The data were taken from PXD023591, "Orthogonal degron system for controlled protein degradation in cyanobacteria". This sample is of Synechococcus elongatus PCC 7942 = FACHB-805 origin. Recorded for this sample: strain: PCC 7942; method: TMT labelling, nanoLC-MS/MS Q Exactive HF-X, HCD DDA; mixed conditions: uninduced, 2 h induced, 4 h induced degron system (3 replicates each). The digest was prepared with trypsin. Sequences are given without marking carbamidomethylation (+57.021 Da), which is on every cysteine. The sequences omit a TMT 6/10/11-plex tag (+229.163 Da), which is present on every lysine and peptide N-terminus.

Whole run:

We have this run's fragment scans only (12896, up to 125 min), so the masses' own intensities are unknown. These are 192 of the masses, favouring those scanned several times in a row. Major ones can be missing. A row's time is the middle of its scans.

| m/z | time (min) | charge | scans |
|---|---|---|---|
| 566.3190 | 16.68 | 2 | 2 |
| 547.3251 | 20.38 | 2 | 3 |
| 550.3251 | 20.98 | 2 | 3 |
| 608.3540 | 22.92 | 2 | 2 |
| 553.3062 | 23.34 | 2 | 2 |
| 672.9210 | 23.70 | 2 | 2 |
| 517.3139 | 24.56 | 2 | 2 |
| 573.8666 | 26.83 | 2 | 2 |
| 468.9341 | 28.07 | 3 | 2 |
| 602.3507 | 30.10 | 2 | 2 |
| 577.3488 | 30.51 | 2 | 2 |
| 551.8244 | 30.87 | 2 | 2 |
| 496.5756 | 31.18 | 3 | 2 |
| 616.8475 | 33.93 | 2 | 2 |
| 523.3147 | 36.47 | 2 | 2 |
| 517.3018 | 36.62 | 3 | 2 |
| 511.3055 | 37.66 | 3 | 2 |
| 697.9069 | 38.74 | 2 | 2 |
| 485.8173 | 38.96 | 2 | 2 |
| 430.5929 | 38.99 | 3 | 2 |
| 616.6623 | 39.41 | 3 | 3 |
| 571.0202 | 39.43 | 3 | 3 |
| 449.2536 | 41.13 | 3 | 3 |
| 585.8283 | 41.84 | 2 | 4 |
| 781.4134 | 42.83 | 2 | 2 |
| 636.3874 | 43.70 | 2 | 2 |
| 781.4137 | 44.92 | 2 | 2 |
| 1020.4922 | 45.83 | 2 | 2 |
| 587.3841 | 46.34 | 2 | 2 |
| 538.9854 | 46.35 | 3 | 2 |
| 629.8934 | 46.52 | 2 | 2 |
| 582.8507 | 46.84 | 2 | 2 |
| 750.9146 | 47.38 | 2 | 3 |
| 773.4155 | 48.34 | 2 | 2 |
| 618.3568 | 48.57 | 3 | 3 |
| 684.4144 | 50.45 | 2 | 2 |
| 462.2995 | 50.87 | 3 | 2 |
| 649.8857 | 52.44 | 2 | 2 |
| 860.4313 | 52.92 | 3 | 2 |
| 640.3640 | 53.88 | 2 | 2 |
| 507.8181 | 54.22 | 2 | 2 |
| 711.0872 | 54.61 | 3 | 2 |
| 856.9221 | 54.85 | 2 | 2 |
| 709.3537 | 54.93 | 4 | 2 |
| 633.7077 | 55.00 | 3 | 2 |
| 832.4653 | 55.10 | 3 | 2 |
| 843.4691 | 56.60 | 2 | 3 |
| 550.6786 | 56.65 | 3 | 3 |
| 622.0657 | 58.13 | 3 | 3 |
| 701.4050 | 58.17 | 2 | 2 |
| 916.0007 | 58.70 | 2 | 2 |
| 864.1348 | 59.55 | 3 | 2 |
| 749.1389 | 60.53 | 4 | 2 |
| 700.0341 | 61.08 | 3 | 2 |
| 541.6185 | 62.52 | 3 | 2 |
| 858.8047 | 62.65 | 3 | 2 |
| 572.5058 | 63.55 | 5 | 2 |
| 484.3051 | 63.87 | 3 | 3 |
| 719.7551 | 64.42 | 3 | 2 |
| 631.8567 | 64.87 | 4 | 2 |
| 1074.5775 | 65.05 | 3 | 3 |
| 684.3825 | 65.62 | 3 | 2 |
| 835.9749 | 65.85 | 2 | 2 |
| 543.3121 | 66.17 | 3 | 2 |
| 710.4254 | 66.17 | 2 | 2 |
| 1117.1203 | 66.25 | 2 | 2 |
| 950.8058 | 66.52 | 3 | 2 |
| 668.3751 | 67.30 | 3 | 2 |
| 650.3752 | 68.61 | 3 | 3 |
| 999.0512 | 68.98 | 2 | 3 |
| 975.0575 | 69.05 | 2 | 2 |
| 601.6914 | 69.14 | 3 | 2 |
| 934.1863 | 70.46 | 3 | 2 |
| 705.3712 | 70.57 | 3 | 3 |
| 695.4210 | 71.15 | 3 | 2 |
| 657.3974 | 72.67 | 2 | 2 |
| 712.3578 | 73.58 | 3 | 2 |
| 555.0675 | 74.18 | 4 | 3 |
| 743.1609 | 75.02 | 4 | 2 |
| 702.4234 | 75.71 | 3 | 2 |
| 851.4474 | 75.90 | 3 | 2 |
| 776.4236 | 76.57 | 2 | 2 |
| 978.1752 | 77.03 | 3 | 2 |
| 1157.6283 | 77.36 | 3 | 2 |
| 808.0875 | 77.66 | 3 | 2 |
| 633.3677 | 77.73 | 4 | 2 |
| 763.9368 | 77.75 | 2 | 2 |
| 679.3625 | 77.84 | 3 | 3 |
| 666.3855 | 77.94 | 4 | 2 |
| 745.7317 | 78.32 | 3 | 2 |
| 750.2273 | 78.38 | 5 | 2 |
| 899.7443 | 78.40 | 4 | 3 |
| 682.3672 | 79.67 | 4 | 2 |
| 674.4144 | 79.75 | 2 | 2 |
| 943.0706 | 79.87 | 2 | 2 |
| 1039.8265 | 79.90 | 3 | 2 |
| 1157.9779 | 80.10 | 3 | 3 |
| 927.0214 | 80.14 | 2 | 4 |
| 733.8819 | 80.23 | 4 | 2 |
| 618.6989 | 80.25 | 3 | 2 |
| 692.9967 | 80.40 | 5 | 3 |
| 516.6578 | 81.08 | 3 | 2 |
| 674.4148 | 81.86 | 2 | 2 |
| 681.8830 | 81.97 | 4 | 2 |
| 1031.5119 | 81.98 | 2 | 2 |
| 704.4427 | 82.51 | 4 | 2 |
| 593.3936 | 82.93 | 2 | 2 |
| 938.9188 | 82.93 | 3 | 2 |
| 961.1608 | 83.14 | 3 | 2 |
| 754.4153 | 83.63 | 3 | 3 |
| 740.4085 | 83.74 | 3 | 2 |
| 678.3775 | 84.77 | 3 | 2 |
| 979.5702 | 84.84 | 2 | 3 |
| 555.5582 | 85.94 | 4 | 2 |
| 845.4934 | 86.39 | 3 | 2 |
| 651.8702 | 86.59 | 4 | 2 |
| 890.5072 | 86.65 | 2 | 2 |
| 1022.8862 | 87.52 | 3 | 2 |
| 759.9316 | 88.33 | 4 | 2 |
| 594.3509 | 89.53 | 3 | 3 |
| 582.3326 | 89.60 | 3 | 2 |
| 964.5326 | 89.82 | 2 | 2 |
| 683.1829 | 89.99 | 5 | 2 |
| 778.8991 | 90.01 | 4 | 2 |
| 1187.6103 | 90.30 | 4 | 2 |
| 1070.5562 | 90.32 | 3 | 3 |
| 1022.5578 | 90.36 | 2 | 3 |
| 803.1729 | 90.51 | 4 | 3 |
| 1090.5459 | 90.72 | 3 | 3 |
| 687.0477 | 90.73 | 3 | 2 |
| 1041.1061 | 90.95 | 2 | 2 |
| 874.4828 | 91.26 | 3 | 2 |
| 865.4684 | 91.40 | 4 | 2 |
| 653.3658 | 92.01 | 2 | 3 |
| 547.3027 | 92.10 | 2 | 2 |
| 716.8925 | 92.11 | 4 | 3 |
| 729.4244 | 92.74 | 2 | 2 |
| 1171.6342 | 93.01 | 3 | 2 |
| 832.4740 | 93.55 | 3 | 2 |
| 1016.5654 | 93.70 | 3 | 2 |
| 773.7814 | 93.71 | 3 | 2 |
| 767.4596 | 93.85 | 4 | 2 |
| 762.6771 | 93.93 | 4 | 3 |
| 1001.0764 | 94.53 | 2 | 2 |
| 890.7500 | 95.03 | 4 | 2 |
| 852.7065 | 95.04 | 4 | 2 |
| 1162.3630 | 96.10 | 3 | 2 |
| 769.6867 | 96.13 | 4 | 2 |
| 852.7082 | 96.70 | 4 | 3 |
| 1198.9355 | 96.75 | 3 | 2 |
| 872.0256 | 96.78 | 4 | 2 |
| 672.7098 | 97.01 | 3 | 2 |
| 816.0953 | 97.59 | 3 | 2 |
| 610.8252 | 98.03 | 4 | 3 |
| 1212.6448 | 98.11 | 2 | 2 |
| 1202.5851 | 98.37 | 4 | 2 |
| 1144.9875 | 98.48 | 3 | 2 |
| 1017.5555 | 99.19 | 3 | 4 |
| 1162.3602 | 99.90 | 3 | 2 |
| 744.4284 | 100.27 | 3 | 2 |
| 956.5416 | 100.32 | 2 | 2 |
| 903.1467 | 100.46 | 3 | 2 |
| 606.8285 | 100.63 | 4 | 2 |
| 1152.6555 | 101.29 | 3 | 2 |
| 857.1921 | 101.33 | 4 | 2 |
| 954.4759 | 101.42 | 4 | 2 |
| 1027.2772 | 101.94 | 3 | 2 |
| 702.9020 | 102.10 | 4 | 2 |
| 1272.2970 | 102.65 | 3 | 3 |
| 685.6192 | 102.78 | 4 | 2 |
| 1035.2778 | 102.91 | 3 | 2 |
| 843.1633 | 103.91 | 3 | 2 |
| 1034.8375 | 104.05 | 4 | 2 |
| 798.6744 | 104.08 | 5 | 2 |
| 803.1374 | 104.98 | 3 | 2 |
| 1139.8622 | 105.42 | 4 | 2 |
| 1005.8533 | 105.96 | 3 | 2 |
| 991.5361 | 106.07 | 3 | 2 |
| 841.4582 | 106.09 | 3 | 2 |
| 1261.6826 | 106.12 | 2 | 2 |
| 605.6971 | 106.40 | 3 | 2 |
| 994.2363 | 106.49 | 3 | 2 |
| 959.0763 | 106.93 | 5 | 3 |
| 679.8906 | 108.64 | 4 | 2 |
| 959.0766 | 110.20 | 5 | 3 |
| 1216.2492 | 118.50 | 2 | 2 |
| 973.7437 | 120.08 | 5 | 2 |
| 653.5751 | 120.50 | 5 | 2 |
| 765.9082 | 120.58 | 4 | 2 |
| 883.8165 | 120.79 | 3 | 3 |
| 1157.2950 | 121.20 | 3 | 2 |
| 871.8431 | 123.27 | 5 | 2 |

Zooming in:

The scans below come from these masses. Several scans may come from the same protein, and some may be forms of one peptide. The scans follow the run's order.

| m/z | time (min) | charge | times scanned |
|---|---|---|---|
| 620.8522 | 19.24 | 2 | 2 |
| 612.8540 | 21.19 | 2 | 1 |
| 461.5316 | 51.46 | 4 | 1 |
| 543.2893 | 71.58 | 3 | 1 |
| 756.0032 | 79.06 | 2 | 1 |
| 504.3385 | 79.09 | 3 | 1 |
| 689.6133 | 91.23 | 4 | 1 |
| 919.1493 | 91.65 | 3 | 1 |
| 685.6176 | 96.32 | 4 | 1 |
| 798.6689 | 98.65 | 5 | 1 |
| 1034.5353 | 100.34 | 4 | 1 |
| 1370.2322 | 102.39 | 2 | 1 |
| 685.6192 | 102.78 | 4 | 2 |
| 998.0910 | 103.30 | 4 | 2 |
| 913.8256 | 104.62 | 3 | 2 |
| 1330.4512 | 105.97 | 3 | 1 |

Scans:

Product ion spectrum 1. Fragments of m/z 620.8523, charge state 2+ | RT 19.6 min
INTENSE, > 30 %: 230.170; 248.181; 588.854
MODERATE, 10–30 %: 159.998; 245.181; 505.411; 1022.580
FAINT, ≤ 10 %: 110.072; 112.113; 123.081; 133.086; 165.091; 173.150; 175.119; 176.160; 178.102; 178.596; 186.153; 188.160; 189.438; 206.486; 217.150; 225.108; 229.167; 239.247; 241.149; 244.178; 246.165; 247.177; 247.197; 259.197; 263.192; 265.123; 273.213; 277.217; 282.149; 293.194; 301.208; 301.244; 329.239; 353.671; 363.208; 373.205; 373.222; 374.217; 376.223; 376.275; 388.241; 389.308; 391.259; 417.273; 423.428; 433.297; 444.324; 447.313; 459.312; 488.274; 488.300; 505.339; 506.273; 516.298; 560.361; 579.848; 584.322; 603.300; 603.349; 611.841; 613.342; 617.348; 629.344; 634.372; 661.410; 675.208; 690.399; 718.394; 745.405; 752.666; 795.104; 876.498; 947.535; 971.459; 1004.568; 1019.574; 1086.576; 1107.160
Assignments: y(1) +K 376.275, y(4)^2+ +TTM(ox) 363.208, b(1) +A 301.208, b(2) +S 388.241, b(3) +Q 516.298, b(4) +T 617.348, b(5) +T 718.394, y(2)-CH4SO 459.312, y(3)-CH4SO 560.361, y(4)-CH4SO 661.410, y(6)-CH4SO 876.498, a(1) 273.213, a(3) 488.300, a(5) 690.399, precursor-CH4SO^2+ 588.854, precursor-H2O^2+ 611.841, cleaved tag 230.170
Proposed peptide: ASQTTM(ox)K
Probability: 0.90
Protein: Glyceraldehyde-3-phosphate dehydrogenase (gap2, Q9R6W2)

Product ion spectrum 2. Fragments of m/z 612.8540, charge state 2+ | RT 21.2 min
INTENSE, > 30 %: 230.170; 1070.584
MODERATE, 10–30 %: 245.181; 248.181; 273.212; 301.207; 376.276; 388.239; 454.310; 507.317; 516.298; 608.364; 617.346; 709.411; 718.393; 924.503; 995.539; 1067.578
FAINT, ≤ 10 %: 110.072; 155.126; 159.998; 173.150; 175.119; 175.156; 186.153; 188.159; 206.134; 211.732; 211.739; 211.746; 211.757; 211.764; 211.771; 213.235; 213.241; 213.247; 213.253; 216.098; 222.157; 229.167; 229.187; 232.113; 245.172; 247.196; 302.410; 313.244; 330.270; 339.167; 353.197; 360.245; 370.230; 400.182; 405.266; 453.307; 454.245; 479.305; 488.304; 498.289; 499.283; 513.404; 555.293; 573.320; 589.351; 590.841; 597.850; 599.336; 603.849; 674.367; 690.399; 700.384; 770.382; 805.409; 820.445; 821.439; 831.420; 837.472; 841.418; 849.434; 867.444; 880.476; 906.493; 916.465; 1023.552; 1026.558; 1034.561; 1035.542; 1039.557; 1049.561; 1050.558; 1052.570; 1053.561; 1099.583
Relative to scan 1, this peptide measures about 16.00 Da lighter. Recurring here: scan 1's b(1), b(2), b(3), b(4), b(5) and y(1).
Assignments: y(1) +K 376.276, y(2) +M 507.317, y(3) +T 608.364, y(4) +T 709.411, y(5) +Q 837.472, y(6) +S 924.503, b(1) +A 301.207, b(2) +S 388.239, b(3) +Q 516.298, b(4) +T 617.346, b(5) +T 718.393, b(6) +M 849.434, y(5)-NH3 820.445, y(6)-H2O 906.493, y(6)-NH3^2+ 454.245, b(2)-H2O 370.230, b(3)-H2O 498.289, b(4)-H2O 599.336, b(5)-H2O 700.384, b(6)-H2O 831.420, a(1) 273.212, a(2) 360.245, a(3) 488.304, a(4) 589.351, a(5) 690.399, a(6) 821.439, precursor-H2O^2+ 603.849, cleaved tag 230.170
Proposed peptide: ASQTTMK
Probability: 0.99
Protein: Glyceraldehyde-3-phosphate dehydrogenase (gap2, Q9R6W2)

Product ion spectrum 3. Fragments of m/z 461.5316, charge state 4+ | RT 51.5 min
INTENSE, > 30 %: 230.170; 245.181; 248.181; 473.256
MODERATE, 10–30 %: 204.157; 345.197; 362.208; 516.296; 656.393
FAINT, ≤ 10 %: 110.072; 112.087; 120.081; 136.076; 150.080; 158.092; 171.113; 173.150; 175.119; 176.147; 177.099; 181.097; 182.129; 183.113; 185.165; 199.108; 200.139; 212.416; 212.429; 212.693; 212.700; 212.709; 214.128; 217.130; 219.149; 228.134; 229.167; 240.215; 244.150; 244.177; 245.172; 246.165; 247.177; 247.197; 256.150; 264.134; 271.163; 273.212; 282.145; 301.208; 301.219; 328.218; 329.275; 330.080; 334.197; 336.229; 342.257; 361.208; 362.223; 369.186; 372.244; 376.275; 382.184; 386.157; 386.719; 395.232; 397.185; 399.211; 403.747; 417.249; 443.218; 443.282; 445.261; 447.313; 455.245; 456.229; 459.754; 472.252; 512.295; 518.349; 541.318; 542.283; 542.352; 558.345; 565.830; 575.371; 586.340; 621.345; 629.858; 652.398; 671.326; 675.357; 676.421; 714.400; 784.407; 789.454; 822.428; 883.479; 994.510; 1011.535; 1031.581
Assignments: y(1) +K 376.275, y(2) +A 447.313, y(3) +A 518.349, y(4) +G 575.371, y(5) +T 676.421, b(1) +A 301.208, b(2) +A 372.244, b(3) +A 443.282, b(4) +V 542.352, b(5) +N 656.393, y(4)-NH3 558.345, a(1) 273.212, cleaved tag 230.170
Proposed peptide: AAAVNIVPTTTGAAK
Probability: 0.90
Protein: Glyceraldehyde-3-phosphate dehydrogenase (gap2, Q9R6W2)

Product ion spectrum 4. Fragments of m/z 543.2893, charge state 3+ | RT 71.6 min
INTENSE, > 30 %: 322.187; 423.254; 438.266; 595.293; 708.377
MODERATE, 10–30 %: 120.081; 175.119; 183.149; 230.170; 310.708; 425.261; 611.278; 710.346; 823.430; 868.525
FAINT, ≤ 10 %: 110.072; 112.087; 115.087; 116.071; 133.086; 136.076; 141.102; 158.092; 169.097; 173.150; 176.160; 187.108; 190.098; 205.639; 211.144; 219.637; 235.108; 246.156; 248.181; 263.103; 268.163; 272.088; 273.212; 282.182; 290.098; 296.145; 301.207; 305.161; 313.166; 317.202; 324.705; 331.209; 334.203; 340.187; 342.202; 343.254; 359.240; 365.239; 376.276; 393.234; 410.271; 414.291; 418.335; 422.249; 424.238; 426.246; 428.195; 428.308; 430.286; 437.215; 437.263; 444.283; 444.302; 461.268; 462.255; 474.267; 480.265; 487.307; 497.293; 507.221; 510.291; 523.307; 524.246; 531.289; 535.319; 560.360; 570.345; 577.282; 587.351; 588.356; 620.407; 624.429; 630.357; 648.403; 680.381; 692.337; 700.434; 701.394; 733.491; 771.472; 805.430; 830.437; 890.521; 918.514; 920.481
Assignments: y(1) +R 175.119, y(2) +F 322.187, y(3) +D 437.215, y(4) +S 524.246, y(5) +S 611.278, y(6) +V 710.346, y(7) +L 823.430, y(8) +P 920.481, b(1) +Y 393.234, b(2) +S 480.265, b(3) +D 595.293, b(4) +L 708.377, b(5) +P 805.430, b(6) +L 918.514, y(1)-NH3 158.092, y(2)-NH3 305.161, y(4)-NH3 507.221, y(6)-H2O 692.337, b(2)-H2O 462.255, b(3)-H2O 577.282, a(1) 365.239, a(4) 680.381, a(6) 890.521, VS-H2O internal 169.097, LP-CO internal 183.149, VS internal 187.108, LP internal 211.144, DF-CO internal 235.108, DF internal 263.103, SSD-H2O internal 272.088, SSD internal 290.098, R-NH3 immonium 112.087, F immonium 120.081, Y immonium 136.076, cleaved tag 230.170
Proposed peptide: YSDLPLVSSDFR
Probability: 0.99
Protein: Glyceraldehyde-3-phosphate dehydrogenase (gap2, Q9R6W2)

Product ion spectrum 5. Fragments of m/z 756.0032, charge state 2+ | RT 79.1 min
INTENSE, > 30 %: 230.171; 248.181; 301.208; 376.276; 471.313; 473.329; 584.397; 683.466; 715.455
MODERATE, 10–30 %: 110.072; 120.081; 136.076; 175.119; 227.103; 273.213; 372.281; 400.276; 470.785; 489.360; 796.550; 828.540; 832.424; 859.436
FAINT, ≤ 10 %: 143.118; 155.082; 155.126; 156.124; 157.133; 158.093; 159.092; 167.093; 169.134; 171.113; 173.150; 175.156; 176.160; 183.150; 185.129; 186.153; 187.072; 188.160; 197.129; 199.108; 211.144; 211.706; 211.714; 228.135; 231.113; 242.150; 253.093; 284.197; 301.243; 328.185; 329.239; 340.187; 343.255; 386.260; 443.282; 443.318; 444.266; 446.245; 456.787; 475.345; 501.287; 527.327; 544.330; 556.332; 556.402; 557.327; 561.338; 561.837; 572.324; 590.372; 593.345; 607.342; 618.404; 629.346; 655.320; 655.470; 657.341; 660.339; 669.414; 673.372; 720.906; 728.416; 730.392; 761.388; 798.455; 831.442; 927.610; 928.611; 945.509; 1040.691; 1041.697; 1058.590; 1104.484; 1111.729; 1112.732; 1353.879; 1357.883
Assignments: y(1) +K 376.276, y(2) +L 489.360, y(3) +E 618.404, y(4) +P 715.455, y(5) +I 828.540, y(6) +V 927.610, y(7) +L 1040.691, y(8) +A 1111.729, b(1) +A 301.208, b(2) +V 400.276, b(3) +A 471.313, b(4) +L 584.397, b(5) +V 683.466, b(6) +I 796.550, a(1) 273.213, a(2) 372.281, a(3) 443.318, a(4) 556.402, a(5) 655.470, VAL internal 284.197, IPE internal 340.187, cleaved tag 230.171, y(7) isotope 1041.697
Proposed peptide: AVALVIPELK
Probability: 0.99
Protein: Glyceraldehyde-3-phosphate dehydrogenase (gap2, Q9R6W2)

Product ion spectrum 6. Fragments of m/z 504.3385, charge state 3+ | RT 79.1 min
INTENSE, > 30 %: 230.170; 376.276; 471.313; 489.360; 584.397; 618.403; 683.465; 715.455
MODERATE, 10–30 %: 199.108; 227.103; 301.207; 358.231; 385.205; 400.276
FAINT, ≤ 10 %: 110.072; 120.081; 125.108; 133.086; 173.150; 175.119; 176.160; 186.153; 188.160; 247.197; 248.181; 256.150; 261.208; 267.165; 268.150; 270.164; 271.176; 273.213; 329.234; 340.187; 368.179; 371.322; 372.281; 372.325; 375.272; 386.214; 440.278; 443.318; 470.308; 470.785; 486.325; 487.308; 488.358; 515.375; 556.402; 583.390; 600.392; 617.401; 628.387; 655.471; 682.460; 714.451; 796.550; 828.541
The same neutral mass as scan 5, in a different charge state and at about the same time. Shared peaks include scan 5's b(4), b(5), b(6), y(1), y(2), y(3), y(4) and y(5).
Assignments: y(1) +K 376.276, y(2) +L 489.360, y(3) +E 618.403, y(4) +P 715.455, y(4)^2+ 358.231, y(5) +I 828.541, b(1) +A 301.207, b(2) +V 400.276, b(3) +A 471.313, b(4) +L 584.397, b(5) +V 683.465, b(6) +I 796.550, y(3)-H2O 600.392, a(1) 273.213, a(2) 372.281, a(3) 443.318, a(4) 556.402, a(5) 655.471, PE-CO internal 199.108, PE internal 227.103, IPE internal 340.187, cleaved tag 230.170
Proposed peptide: AVALVIPELK
Probability: 0.99
Protein: Glyceraldehyde-3-phosphate dehydrogenase (gap2, Q9R6W2)

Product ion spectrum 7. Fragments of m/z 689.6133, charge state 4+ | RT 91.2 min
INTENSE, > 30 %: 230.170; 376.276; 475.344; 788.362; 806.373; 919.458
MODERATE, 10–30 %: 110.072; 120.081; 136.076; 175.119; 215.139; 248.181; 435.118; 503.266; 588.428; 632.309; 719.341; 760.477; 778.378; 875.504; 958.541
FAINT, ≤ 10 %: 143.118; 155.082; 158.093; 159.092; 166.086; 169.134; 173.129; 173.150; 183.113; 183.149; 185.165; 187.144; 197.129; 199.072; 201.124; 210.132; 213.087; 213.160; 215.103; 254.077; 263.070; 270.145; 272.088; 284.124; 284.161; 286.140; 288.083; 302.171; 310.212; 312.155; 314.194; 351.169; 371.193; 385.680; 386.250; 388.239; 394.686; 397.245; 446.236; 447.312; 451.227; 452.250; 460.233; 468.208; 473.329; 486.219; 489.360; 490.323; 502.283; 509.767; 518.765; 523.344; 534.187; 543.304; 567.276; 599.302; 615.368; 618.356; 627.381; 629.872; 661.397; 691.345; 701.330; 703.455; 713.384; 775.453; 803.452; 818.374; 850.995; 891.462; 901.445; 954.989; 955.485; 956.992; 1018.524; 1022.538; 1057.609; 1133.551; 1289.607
Assignments: y(1) +K 376.276, y(2) +V 475.344, y(3) +L 588.428, y(4) +D 703.455, y(5) +G 760.477, y(6) +D 875.504, y(7) +M(ox) 1022.538, b(2) +GT 388.239, b(3) +D 503.266, b(4) +E 632.309, b(5) +S 719.341, b(6) +S 806.373, b(7) +I 919.458, b(8) +V 1018.524, b(9) +D 1133.551, y(7)-CH4SO 958.541, y(8)-CH4SO 1057.609, b(5)-H2O 701.330, b(6)-H2O 788.362, b(7)-H2O 901.445, b(11)-H2O 1289.607, a(5) 691.345, a(6) 778.378, a(7) 891.462, SI-CO internal 173.129, SI-H2O internal 183.113, IV-CO internal 185.165, LT-CO internal 187.144, LT-H2O internal 197.129, SI internal 201.124, IV internal 213.160, VD internal 215.103, LT internal 215.139, M(ox)D internal 263.070, SLT-H2O internal 284.161, GDL internal 286.140, DGD internal 288.083, SLT internal 302.171, M(ox)DGD internal 435.118, cleaved tag 230.170
Proposed peptide: GTDESSIVDSSLTLVM(ox)DGDLVK
Probability: 0.99
Protein: Glyceraldehyde-3-phosphate dehydrogenase (gap2, Q9R6W2)

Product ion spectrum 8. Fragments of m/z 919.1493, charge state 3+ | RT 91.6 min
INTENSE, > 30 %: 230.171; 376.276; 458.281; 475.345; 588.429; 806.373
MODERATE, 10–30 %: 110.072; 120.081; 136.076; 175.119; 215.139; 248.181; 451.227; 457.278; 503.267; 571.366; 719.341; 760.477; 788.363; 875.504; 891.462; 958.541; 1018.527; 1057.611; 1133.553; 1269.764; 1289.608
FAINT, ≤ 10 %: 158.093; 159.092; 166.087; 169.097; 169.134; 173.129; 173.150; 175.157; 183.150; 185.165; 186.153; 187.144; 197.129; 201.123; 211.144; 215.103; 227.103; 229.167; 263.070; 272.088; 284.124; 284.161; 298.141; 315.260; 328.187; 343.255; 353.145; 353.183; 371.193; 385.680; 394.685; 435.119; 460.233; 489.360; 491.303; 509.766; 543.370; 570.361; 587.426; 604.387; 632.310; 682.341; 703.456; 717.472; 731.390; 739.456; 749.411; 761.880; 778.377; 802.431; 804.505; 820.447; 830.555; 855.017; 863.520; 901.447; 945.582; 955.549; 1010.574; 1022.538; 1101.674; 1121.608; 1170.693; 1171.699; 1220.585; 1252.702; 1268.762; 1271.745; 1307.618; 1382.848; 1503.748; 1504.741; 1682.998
The same neutral mass as scan 7, in a different charge state and at about the same time. The peaks in common include scan 7's b(9), y(1), y(2), y(3), y(4), y(5), y(6) and y(7).
Assignments: y(1) +K 376.276, y(2) +V 475.345, y(3) +L 588.429, y(4) +D 703.456, y(5) +G 760.477, y(6) +D 875.504, y(7) +M(ox) 1022.538, y(8) +V 1121.608, b(3) +GTD 503.267, b(4) +E 632.310, b(5) +S 719.341, b(6) +S 806.373, b(8) +IV 1018.527, b(9) +D 1133.553, b(10) +S 1220.585, b(11) +S 1307.618, y(7)-CH4SO 958.541, y(8)-CH4SO 1057.611, y(9)-CH4SO 1170.693, y(10)-CH4SO 1271.745, b(6)-H2O 788.363, b(7)-H2O 901.447, b(11)-H2O 1289.608, b(13)-H2O 1503.748, a(6) 778.377, IVD internal 328.187, M(ox)DGD internal 435.119, cleaved tag 230.171, b(13)-H2O isotope 1504.741
Proposed peptide: GTDESSIVDSSLTLVM(ox)DGDLVK
Probability: 0.99
Protein: Glyceraldehyde-3-phosphate dehydrogenase (gap2, Q9R6W2)

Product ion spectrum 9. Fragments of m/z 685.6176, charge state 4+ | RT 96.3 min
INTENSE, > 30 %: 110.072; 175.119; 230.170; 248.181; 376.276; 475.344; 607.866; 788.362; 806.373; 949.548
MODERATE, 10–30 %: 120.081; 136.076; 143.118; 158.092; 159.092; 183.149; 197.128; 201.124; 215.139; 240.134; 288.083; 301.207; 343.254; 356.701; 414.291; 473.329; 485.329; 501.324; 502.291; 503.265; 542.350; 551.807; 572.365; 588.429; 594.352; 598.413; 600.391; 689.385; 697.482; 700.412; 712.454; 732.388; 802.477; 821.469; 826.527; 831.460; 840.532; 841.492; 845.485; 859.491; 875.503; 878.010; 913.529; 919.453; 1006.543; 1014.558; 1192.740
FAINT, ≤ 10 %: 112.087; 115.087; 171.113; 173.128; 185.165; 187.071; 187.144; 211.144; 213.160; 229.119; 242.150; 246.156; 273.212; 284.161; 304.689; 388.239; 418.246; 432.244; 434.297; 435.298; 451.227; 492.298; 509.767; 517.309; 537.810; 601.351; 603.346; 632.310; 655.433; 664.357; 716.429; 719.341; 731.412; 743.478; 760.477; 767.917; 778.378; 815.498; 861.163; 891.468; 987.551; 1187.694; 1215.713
Compared with scan 7, the neutral mass is about 15.98 Da lighter. Shared peaks include scan 7's b(5), b(6), b(7), y(1), y(2), y(3), y(5) and y(6). Shifted by that mass: scan 7's y(7) to 1006.543.
Assignments: y(1) +K 376.276, y(2) +V 475.344, y(3) +L 588.429, y(5) +GD 760.477, y(6) +D 875.503, y(7) +M 1006.543, b(2) +GT 388.239, b(3) +D 503.265, b(4) +E 632.310, b(5) +S 719.341, b(6) +S 806.373, b(7) +I 919.453, b(6)-H2O 788.362, a(6) 778.378, a(7) 891.468, cleaved tag 230.170
Proposed peptide: GTDESSIVDSSLTLVMDGDLVK
Probability: 0.99
Protein: Glyceraldehyde-3-phosphate dehydrogenase (gap2, Q9R6W2)

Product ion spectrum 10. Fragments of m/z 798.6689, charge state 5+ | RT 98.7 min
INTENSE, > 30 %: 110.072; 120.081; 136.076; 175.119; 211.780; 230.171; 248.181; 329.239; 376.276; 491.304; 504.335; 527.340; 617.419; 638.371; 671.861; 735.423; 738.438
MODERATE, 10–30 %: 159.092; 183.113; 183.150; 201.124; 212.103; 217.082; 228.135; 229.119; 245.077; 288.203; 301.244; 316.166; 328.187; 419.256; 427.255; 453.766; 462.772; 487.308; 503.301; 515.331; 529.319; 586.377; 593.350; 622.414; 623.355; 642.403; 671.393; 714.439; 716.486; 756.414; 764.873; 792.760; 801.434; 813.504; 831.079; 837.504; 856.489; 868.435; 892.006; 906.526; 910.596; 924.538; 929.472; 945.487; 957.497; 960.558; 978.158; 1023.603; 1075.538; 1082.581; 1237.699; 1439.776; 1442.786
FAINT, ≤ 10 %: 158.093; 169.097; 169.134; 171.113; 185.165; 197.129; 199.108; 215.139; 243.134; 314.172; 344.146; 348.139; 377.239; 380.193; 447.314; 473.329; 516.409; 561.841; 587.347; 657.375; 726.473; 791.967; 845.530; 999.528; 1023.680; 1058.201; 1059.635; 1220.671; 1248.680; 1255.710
Assignments: y(1) +K 376.276, y(2) +Q 504.335, y(3) +L 617.419, y(4) +V 716.486, y(5) +E 845.530, b(1) +V 329.239, b(3) +PT 527.340, b(5) +PN 738.438, b(6) +V 837.504, b(7) +S 924.538, b(8) +V 1023.603, b(10) +VD 1237.699, y(2)-NH3 487.308, b(7)-H2O 906.526, b(10)-NH3 1220.671, a(1) 301.244, VVD internal 314.172, VDL internal 328.187, VVDL internal 427.255, VEK internal 586.377, QVEK internal 714.439, cleaved tag 230.171
Proposed peptide: VPTPNVSVVDLVVQVEKPTITEQVNEVLQK
Probability: 0.90
Protein: Glyceraldehyde-3-phosphate dehydrogenase (gap2, Q9R6W2)

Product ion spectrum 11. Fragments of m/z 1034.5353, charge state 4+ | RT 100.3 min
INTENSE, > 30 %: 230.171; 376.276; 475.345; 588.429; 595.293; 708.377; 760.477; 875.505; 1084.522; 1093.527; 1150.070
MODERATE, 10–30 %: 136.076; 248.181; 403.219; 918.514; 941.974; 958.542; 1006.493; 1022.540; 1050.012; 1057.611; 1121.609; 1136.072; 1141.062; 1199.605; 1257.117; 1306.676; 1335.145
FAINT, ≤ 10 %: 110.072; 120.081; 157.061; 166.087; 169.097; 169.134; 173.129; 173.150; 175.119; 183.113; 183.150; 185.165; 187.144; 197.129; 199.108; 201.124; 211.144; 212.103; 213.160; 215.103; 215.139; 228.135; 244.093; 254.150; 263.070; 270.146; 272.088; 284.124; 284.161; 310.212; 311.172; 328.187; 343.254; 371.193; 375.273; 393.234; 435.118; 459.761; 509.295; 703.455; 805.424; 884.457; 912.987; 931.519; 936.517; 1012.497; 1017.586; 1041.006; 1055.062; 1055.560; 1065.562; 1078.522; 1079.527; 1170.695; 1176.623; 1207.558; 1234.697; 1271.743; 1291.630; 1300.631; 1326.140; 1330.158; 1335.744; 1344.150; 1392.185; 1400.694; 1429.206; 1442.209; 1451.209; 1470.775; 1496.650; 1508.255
Against scan 8, the neutral mass is about 1379.69 Da heavier. Recurring here: scan 8's y(1), y(2), y(3), y(4), y(5), y(6), y(7) and y(8).
Assignments: y(1) +K 376.276, y(2) +V 475.345, y(3) +L 588.429, y(4) +D 703.455, y(5) +G 760.477, y(6) +D 875.505, y(7) +M(ox) 1022.540, y(8) +V 1121.609, y(9) +L 1234.697, y(10) +T 1335.744, b(1) +Y 393.234, b(3) +SD 595.293, b(4) +L 708.377, b(5) +P 805.424, b(6) +L 918.514, b(7) +V 1017.586, b(10) +SSD 1306.676, b(14)^2+ 884.457, b(15)^2+ +D 941.974, b(16)^2+ +E 1006.493, b(17)^2+ +S 1050.012, b(18)^2+ +S 1093.527, b(19)^2+ +I 1150.070, b(20)^2+ +V 1199.605, b(21)^2+ +D 1257.117, b(22)^2+ +S 1300.631, b(23)^2+ +S 1344.150, b(24)^2+ +L 1400.694, b(25)^2+ +T 1451.209, y(7)-CH4SO 958.542, y(8)-CH4SO 1057.611, y(9)-CH4SO 1170.695, y(10)-CH4SO 1271.743, b(17)-H2O^2+ 1041.006, b(18)-H2O^2+ 1084.522, b(19)-H2O^2+ 1141.062, b(22)-H2O^2+ 1291.630, b(23)-H2O^2+ 1335.145, b(24)-NH3^2+ 1392.185, b(25)-H2O^2+ 1442.209, SI-CO internal 173.129, SI-H2O internal 183.113, LP-CO internal 183.150, LV-CO internal 185.165, LT-CO internal 187.144, LT-H2O internal 197.129, SI internal 201.124, LP internal 211.144, LV internal 213.160, VD internal 215.103, LT internal 215.139, M(ox)D internal 263.070, PLV internal 310.212, IVD internal 328.187, M(ox)DGD internal 435.118, F immonium 120.081, Y immonium 136.076, cleaved tag 230.171
Proposed peptide: YSDLPLVSSDFRGTDESSIVDSSLTLVM(ox)DGDLVK
Probability: 0.99
Protein: Glyceraldehyde-3-phosphate dehydrogenase (gap2, Q9R6W2)

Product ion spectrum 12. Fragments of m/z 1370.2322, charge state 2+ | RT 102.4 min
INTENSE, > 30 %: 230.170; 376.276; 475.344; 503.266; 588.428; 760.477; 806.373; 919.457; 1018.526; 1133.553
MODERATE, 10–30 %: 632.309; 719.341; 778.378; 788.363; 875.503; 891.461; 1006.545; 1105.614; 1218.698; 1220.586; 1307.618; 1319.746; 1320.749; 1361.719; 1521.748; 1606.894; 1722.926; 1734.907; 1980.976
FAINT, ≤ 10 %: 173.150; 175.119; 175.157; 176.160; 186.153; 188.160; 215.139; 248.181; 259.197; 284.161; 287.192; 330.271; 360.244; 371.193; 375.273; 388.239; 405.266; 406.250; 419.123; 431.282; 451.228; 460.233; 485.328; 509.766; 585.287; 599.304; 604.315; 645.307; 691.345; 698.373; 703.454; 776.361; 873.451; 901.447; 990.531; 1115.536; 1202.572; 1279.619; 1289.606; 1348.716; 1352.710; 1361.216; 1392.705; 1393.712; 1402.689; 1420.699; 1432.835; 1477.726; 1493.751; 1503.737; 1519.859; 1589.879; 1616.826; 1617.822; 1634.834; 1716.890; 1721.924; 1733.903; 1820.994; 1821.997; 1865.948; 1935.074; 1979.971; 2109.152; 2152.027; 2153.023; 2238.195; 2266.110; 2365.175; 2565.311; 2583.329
The same neutral mass as scan 9, in a different charge state, but 6 min later. Recurring here: scan 9's b(6), b(7), y(1), y(2), y(3), y(5), y(6) and y(7).
Assignments: y(1) +K 376.276, y(2) +V 475.344, y(3) +L 588.428, y(4) +D 703.454, y(5) +G 760.477, y(6) +D 875.503, y(7) +M 1006.545, y(8) +V 1105.614, y(9) +L 1218.698, y(10) +T 1319.746, y(11) +L 1432.835, y(12) +S 1519.859, y(13) +S 1606.894, y(14) +D 1721.924, y(15) +V 1820.994, b(1) +G 287.192, b(2) +T 388.239, b(3) +D 503.266, b(4) +E 632.309, b(5) +S 719.341, b(6) +S 806.373, b(7) +I 919.457, b(8) +V 1018.526, b(9) +D 1133.553, b(10) +S 1220.586, b(11) +S 1307.618, b(12) +L 1420.699, b(13) +T 1521.748, b(14) +L 1634.834, b(15) +V 1733.903, b(17) +MD 1979.971, b(19) +GD 2152.027, y(13)-NH3 1589.879, b(6)-H2O 788.363, b(7)-H2O 901.447, b(9)-H2O 1115.536, b(10)-H2O 1202.572, b(11)-H2O 1289.606, b(12)-H2O 1402.689, b(13)-H2O 1503.737, b(14)-H2O 1616.826, a(1) 259.197, a(2) 360.244, a(4) 604.315, a(5) 691.345, a(6) 778.378, a(7) 891.461, a(8) 990.531, a(11) 1279.619, a(12) 1392.705, a(13) 1493.751, precursor-H2O^2+ 1361.216, precursor-NH3^2+ 1361.719, LT internal 215.139, MDGD internal 419.123, cleaved tag 230.170, y(10) isotope 1320.749, a(12) isotope 1393.712, b(14)-H2O isotope 1617.822, y(14) isotope 1722.926, b(15) isotope 1734.907, y(15) isotope 1821.997, b(17) isotope 1980.976, b(19) isotope 2153.023
Proposed peptide: GTDESSIVDSSLTLVMDGDLVK
Probability: 0.99
Protein: Glyceraldehyde-3-phosphate dehydrogenase (gap2, Q9R6W2)

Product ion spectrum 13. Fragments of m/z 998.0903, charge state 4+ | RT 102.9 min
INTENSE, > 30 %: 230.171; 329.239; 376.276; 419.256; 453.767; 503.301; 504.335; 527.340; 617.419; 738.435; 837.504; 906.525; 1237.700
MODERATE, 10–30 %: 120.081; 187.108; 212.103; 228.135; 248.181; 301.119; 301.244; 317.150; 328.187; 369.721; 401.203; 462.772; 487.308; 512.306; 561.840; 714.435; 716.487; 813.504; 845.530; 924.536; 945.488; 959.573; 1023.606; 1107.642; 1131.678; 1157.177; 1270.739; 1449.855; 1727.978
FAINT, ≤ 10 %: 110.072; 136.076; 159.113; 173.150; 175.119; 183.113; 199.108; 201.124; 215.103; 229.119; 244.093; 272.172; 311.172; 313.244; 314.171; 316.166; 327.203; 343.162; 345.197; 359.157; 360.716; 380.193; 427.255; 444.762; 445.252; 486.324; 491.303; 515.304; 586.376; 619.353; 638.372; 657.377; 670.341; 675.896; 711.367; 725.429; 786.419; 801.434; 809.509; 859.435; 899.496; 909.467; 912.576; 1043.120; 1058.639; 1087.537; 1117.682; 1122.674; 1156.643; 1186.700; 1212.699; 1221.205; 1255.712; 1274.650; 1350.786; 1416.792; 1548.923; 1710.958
Same neutral mass as scan 10, at another charge, but 4 min later. Recurring here: that scan's b(7), b(8), b(10), y(1), y(2), y(3), y(4) and y(5).
Assignments: y(1) +K 376.276, y(2) +Q 504.335, y(3) +L 617.419, y(4) +V 716.487, y(5) +E 845.530, y(6) +N 959.573, y(7) +V 1058.639, y(8) +Q 1186.700, y(10) +TE 1416.792, y(13) +PTI 1727.978, y(14)^2+ +K 1043.120, y(15)^2+ +E 1107.642, y(16)^2+ +V 1157.177, y(17)^2+ +Q 1221.205, y(18)^2+ +V 1270.739, b(1) +V 329.239, b(3) +PT 527.340, b(5) +PN 738.435, b(6) +V 837.504, b(7) +S 924.536, b(8) +V 1023.606, b(9) +V 1122.674, b(10) +D 1237.700, b(11) +L 1350.786, b(12) +V 1449.855, b(13) +V 1548.923, b(17)^2+ 1131.678, y(2)-H2O 486.324, y(2)-NH3 487.308, y(13)-NH3 1710.958, y(17)-NH3^2+ 1212.699, b(7)-H2O 906.525, a(1) 301.244, a(6) 809.509, VS-CO internal 159.113, VS internal 187.108, PT internal 199.108, DL-CO internal 201.124, PN internal 212.103, VD internal 215.103, VQ internal 228.135, DL internal 229.119, NE internal 244.093, PNV internal 311.172, VVD internal 314.171, VVQ internal 327.203, VDL internal 328.187, VNE internal 343.162, TEQ internal 359.157, SVVD internal 401.203, VVDL internal 427.255, VEK internal 586.376, PTITEQ internal 670.341, QVEK internal 714.435, cleaved tag 230.171
Proposed peptide: VPTPNVSVVDLVVQVEKPTITEQVNEVLQK
Probability: 0.99
Protein: Glyceraldehyde-3-phosphate dehydrogenase (gap2, Q9R6W2)

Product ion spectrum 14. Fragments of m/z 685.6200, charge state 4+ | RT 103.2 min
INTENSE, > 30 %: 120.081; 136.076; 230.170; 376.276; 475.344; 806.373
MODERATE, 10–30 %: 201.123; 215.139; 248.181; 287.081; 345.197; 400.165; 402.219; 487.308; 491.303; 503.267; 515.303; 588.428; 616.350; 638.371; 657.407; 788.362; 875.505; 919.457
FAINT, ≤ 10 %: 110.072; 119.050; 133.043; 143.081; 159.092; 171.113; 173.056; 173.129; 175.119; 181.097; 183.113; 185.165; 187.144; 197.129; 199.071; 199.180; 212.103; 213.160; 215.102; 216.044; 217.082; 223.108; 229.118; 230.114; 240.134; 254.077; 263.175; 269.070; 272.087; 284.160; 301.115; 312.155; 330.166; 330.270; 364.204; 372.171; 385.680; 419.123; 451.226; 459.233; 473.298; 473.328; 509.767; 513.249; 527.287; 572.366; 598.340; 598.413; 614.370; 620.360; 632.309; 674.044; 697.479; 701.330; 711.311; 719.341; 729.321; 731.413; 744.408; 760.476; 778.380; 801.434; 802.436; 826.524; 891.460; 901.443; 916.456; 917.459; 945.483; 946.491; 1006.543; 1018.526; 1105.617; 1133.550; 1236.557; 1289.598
Same neutral mass as scan 12, at another charge. The peaks in common include that scan's b(9), y(1), y(2), y(3), y(5), y(6), y(7) and y(8).
Assignments: y(1) +K 376.276, y(2) +V 475.344, y(3) +L 588.428, y(5) +GD 760.476, y(6) +D 875.505, y(7) +M 1006.543, y(8) +V 1105.617, b(3) +GTD 503.267, b(4) +E 632.309, b(5) +S 719.341, b(6) +S 806.373, b(7) +I 919.457, b(8) +V 1018.526, b(9) +D 1133.550, b(5)-H2O 701.330, b(6)-H2O 788.362, b(7)-H2O 901.443, b(11)-H2O 1289.598, a(6) 778.380, a(7) 891.460, MDGD internal 419.123, cleaved tag 230.170
Proposed peptide: GTDESSIVDSSLTLVMDGDLVK
Probability: 0.98
Protein: Glyceraldehyde-3-phosphate dehydrogenase (gap2, Q9R6W2)

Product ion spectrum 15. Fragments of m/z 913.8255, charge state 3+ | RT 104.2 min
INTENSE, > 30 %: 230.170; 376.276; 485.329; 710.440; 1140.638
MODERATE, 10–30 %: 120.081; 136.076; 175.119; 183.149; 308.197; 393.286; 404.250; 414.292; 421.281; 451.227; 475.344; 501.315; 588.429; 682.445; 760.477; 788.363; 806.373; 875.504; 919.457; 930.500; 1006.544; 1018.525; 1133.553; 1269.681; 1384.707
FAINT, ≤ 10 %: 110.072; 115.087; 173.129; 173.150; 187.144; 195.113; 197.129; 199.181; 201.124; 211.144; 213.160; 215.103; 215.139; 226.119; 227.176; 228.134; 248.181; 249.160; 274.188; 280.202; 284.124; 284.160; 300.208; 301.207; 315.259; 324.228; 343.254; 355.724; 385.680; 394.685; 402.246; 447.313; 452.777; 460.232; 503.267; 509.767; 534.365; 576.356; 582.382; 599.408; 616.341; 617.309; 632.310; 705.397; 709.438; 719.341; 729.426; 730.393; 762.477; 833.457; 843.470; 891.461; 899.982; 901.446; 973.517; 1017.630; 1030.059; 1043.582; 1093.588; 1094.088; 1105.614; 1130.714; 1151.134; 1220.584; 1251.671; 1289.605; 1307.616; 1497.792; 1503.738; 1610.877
Same neutral mass as scan 14, at another charge. Recurring here: scan 14's b(9), y(1), y(2), y(3), y(5), y(6), y(7) and y(8).
Assignments: y(1) +K 376.276, y(2) +V 475.344, y(3) +L 588.429, y(5) +GD 760.477, y(6) +D 875.504, y(7) +M 1006.544, y(8) +V 1105.614, b(3) +GTD 503.267, b(4) +E 632.310, b(5) +S 719.341, b(6) +S 806.373, b(7) +I 919.457, b(8) +V 1018.525, b(9) +D 1133.553, b(10) +S 1220.584, b(11) +S 1307.616, b(6)-H2O 788.363, b(7)-H2O 901.446, b(11)-H2O 1289.605, b(13)-H2O 1503.738, a(7) 891.461, cleaved tag 230.170
Proposed peptide: GTDESSIVDSSLTLVMDGDLVK
Probability: 0.90
Protein: Glyceraldehyde-3-phosphate dehydrogenase (gap2, Q9R6W2)

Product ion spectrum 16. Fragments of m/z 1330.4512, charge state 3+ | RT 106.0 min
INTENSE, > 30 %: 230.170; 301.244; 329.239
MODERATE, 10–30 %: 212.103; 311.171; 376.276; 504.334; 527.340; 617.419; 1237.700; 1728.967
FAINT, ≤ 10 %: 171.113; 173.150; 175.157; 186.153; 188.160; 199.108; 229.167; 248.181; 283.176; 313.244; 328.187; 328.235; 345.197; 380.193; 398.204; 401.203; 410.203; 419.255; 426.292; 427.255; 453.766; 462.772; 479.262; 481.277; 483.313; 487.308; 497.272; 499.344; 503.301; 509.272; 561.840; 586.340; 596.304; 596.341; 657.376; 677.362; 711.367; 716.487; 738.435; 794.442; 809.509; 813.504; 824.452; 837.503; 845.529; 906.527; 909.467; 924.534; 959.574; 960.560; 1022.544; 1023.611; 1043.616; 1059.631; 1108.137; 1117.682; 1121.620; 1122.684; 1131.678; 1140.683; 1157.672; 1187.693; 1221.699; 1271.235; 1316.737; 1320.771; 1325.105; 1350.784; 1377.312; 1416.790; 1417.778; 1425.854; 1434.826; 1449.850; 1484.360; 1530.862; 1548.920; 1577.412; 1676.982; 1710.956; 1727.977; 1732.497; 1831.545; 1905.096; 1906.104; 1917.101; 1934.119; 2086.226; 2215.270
Same neutral mass as scan 13, in a different charge state, but 3 min later. The peaks in common include scan 13's y(1), y(2), y(3), y(4), y(5), y(6), y(10) and y(13).
Assignments: y(1) +K 376.276, y(2) +Q 504.334, y(3) +L 617.419, y(4) +V 716.487, y(5) +E 845.529, y(6) +N 959.574, y(10) 1416.790, y(13) +PTI 1727.977, b(1) +V 329.239, b(2) +P 426.292, b(3) +T 527.340, b(5) +PN 738.435, b(6) +V 837.503, b(7) +S 924.534, b(8) +V 1023.611, b(10) +VD 1237.700, b(11) +L 1350.784, b(12) +V 1449.850, b(13) +V 1548.920, b(14) +Q 1676.982, b(16) +VE 1905.096, b(17)^2+ +K 1131.678, y(2)-NH3 487.308, y(13)-NH3 1710.956, b(7)-H2O 906.527, a(1) 301.244, a(3) 499.344, a(6) 809.509, PT-CO internal 171.113, PT internal 199.108, PN internal 212.103, PNV internal 311.171, VDL internal 328.187, PNVS internal 398.204, SVVD internal 401.203, PTPN internal 410.203, VVDL internal 427.255, PNVSV internal 497.272, PTPNV internal 509.272, PTPNVS internal 596.304, PNVSVV internal 596.341, cleaved tag 230.170, b(16) isotope 1906.104
Proposed peptide: VPTPNVSVVDLVVQVEKPTITEQVNEVLQK
Probability: 0.99
Protein: Glyceraldehyde-3-phosphate dehydrogenase (gap2, Q9R6W2)

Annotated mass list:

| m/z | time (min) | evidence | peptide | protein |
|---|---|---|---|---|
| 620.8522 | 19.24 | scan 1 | ASQTTM(ox)K | gap2 |
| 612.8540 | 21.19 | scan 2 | ASQTTMK | gap2 |
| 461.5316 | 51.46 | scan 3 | AAAVNIVPTTTGAAK | gap2 |
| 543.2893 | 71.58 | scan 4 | YSDLPLVSSDFR | gap2 |
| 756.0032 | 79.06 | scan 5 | AVALVIPELK | gap2 |
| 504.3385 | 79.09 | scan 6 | AVALVIPELK | gap2 |
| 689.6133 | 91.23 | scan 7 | GTDESSIVDSSLTLVM(ox)DGDLVK | gap2 |
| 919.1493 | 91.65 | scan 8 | GTDESSIVDSSLTLVM(ox)DGDLVK | gap2 |
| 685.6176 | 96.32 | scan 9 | GTDESSIVDSSLTLVMDGDLVK | gap2 |
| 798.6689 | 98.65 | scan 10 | VPTPNVSVVDLVVQVEKPTITEQVNEVLQK | gap2 |
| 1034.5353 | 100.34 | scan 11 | YSDLPLVSSDFRGTDESSIVDSSLTLVM(ox)DGDLVK | gap2 |
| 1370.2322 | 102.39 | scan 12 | GTDESSIVDSSLTLVMDGDLVK | gap2 |
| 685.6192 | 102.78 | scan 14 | GTDESSIVDSSLTLVMDGDLVK | gap2 |
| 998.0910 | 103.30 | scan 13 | VPTPNVSVVDLVVQVEKPTITEQVNEVLQK | gap2 |
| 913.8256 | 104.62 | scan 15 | GTDESSIVDSSLTLVMDGDLVK | gap2 |
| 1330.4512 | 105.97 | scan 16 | VPTPNVSVVDLVVQVEKPTITEQVNEVLQK | gap2 |

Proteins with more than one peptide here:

- Scans 1, 2, 3, 4, 5, 6, 7, 8, 9, 10, 11, 12, 13, 14, 15 and 16: 7 peptides of Glyceraldehyde-3-phosphate dehydrogenase (gap2, Q9R6W2). These scans cover residues 203-227, 237-273 and 278-311 of its 339 residues.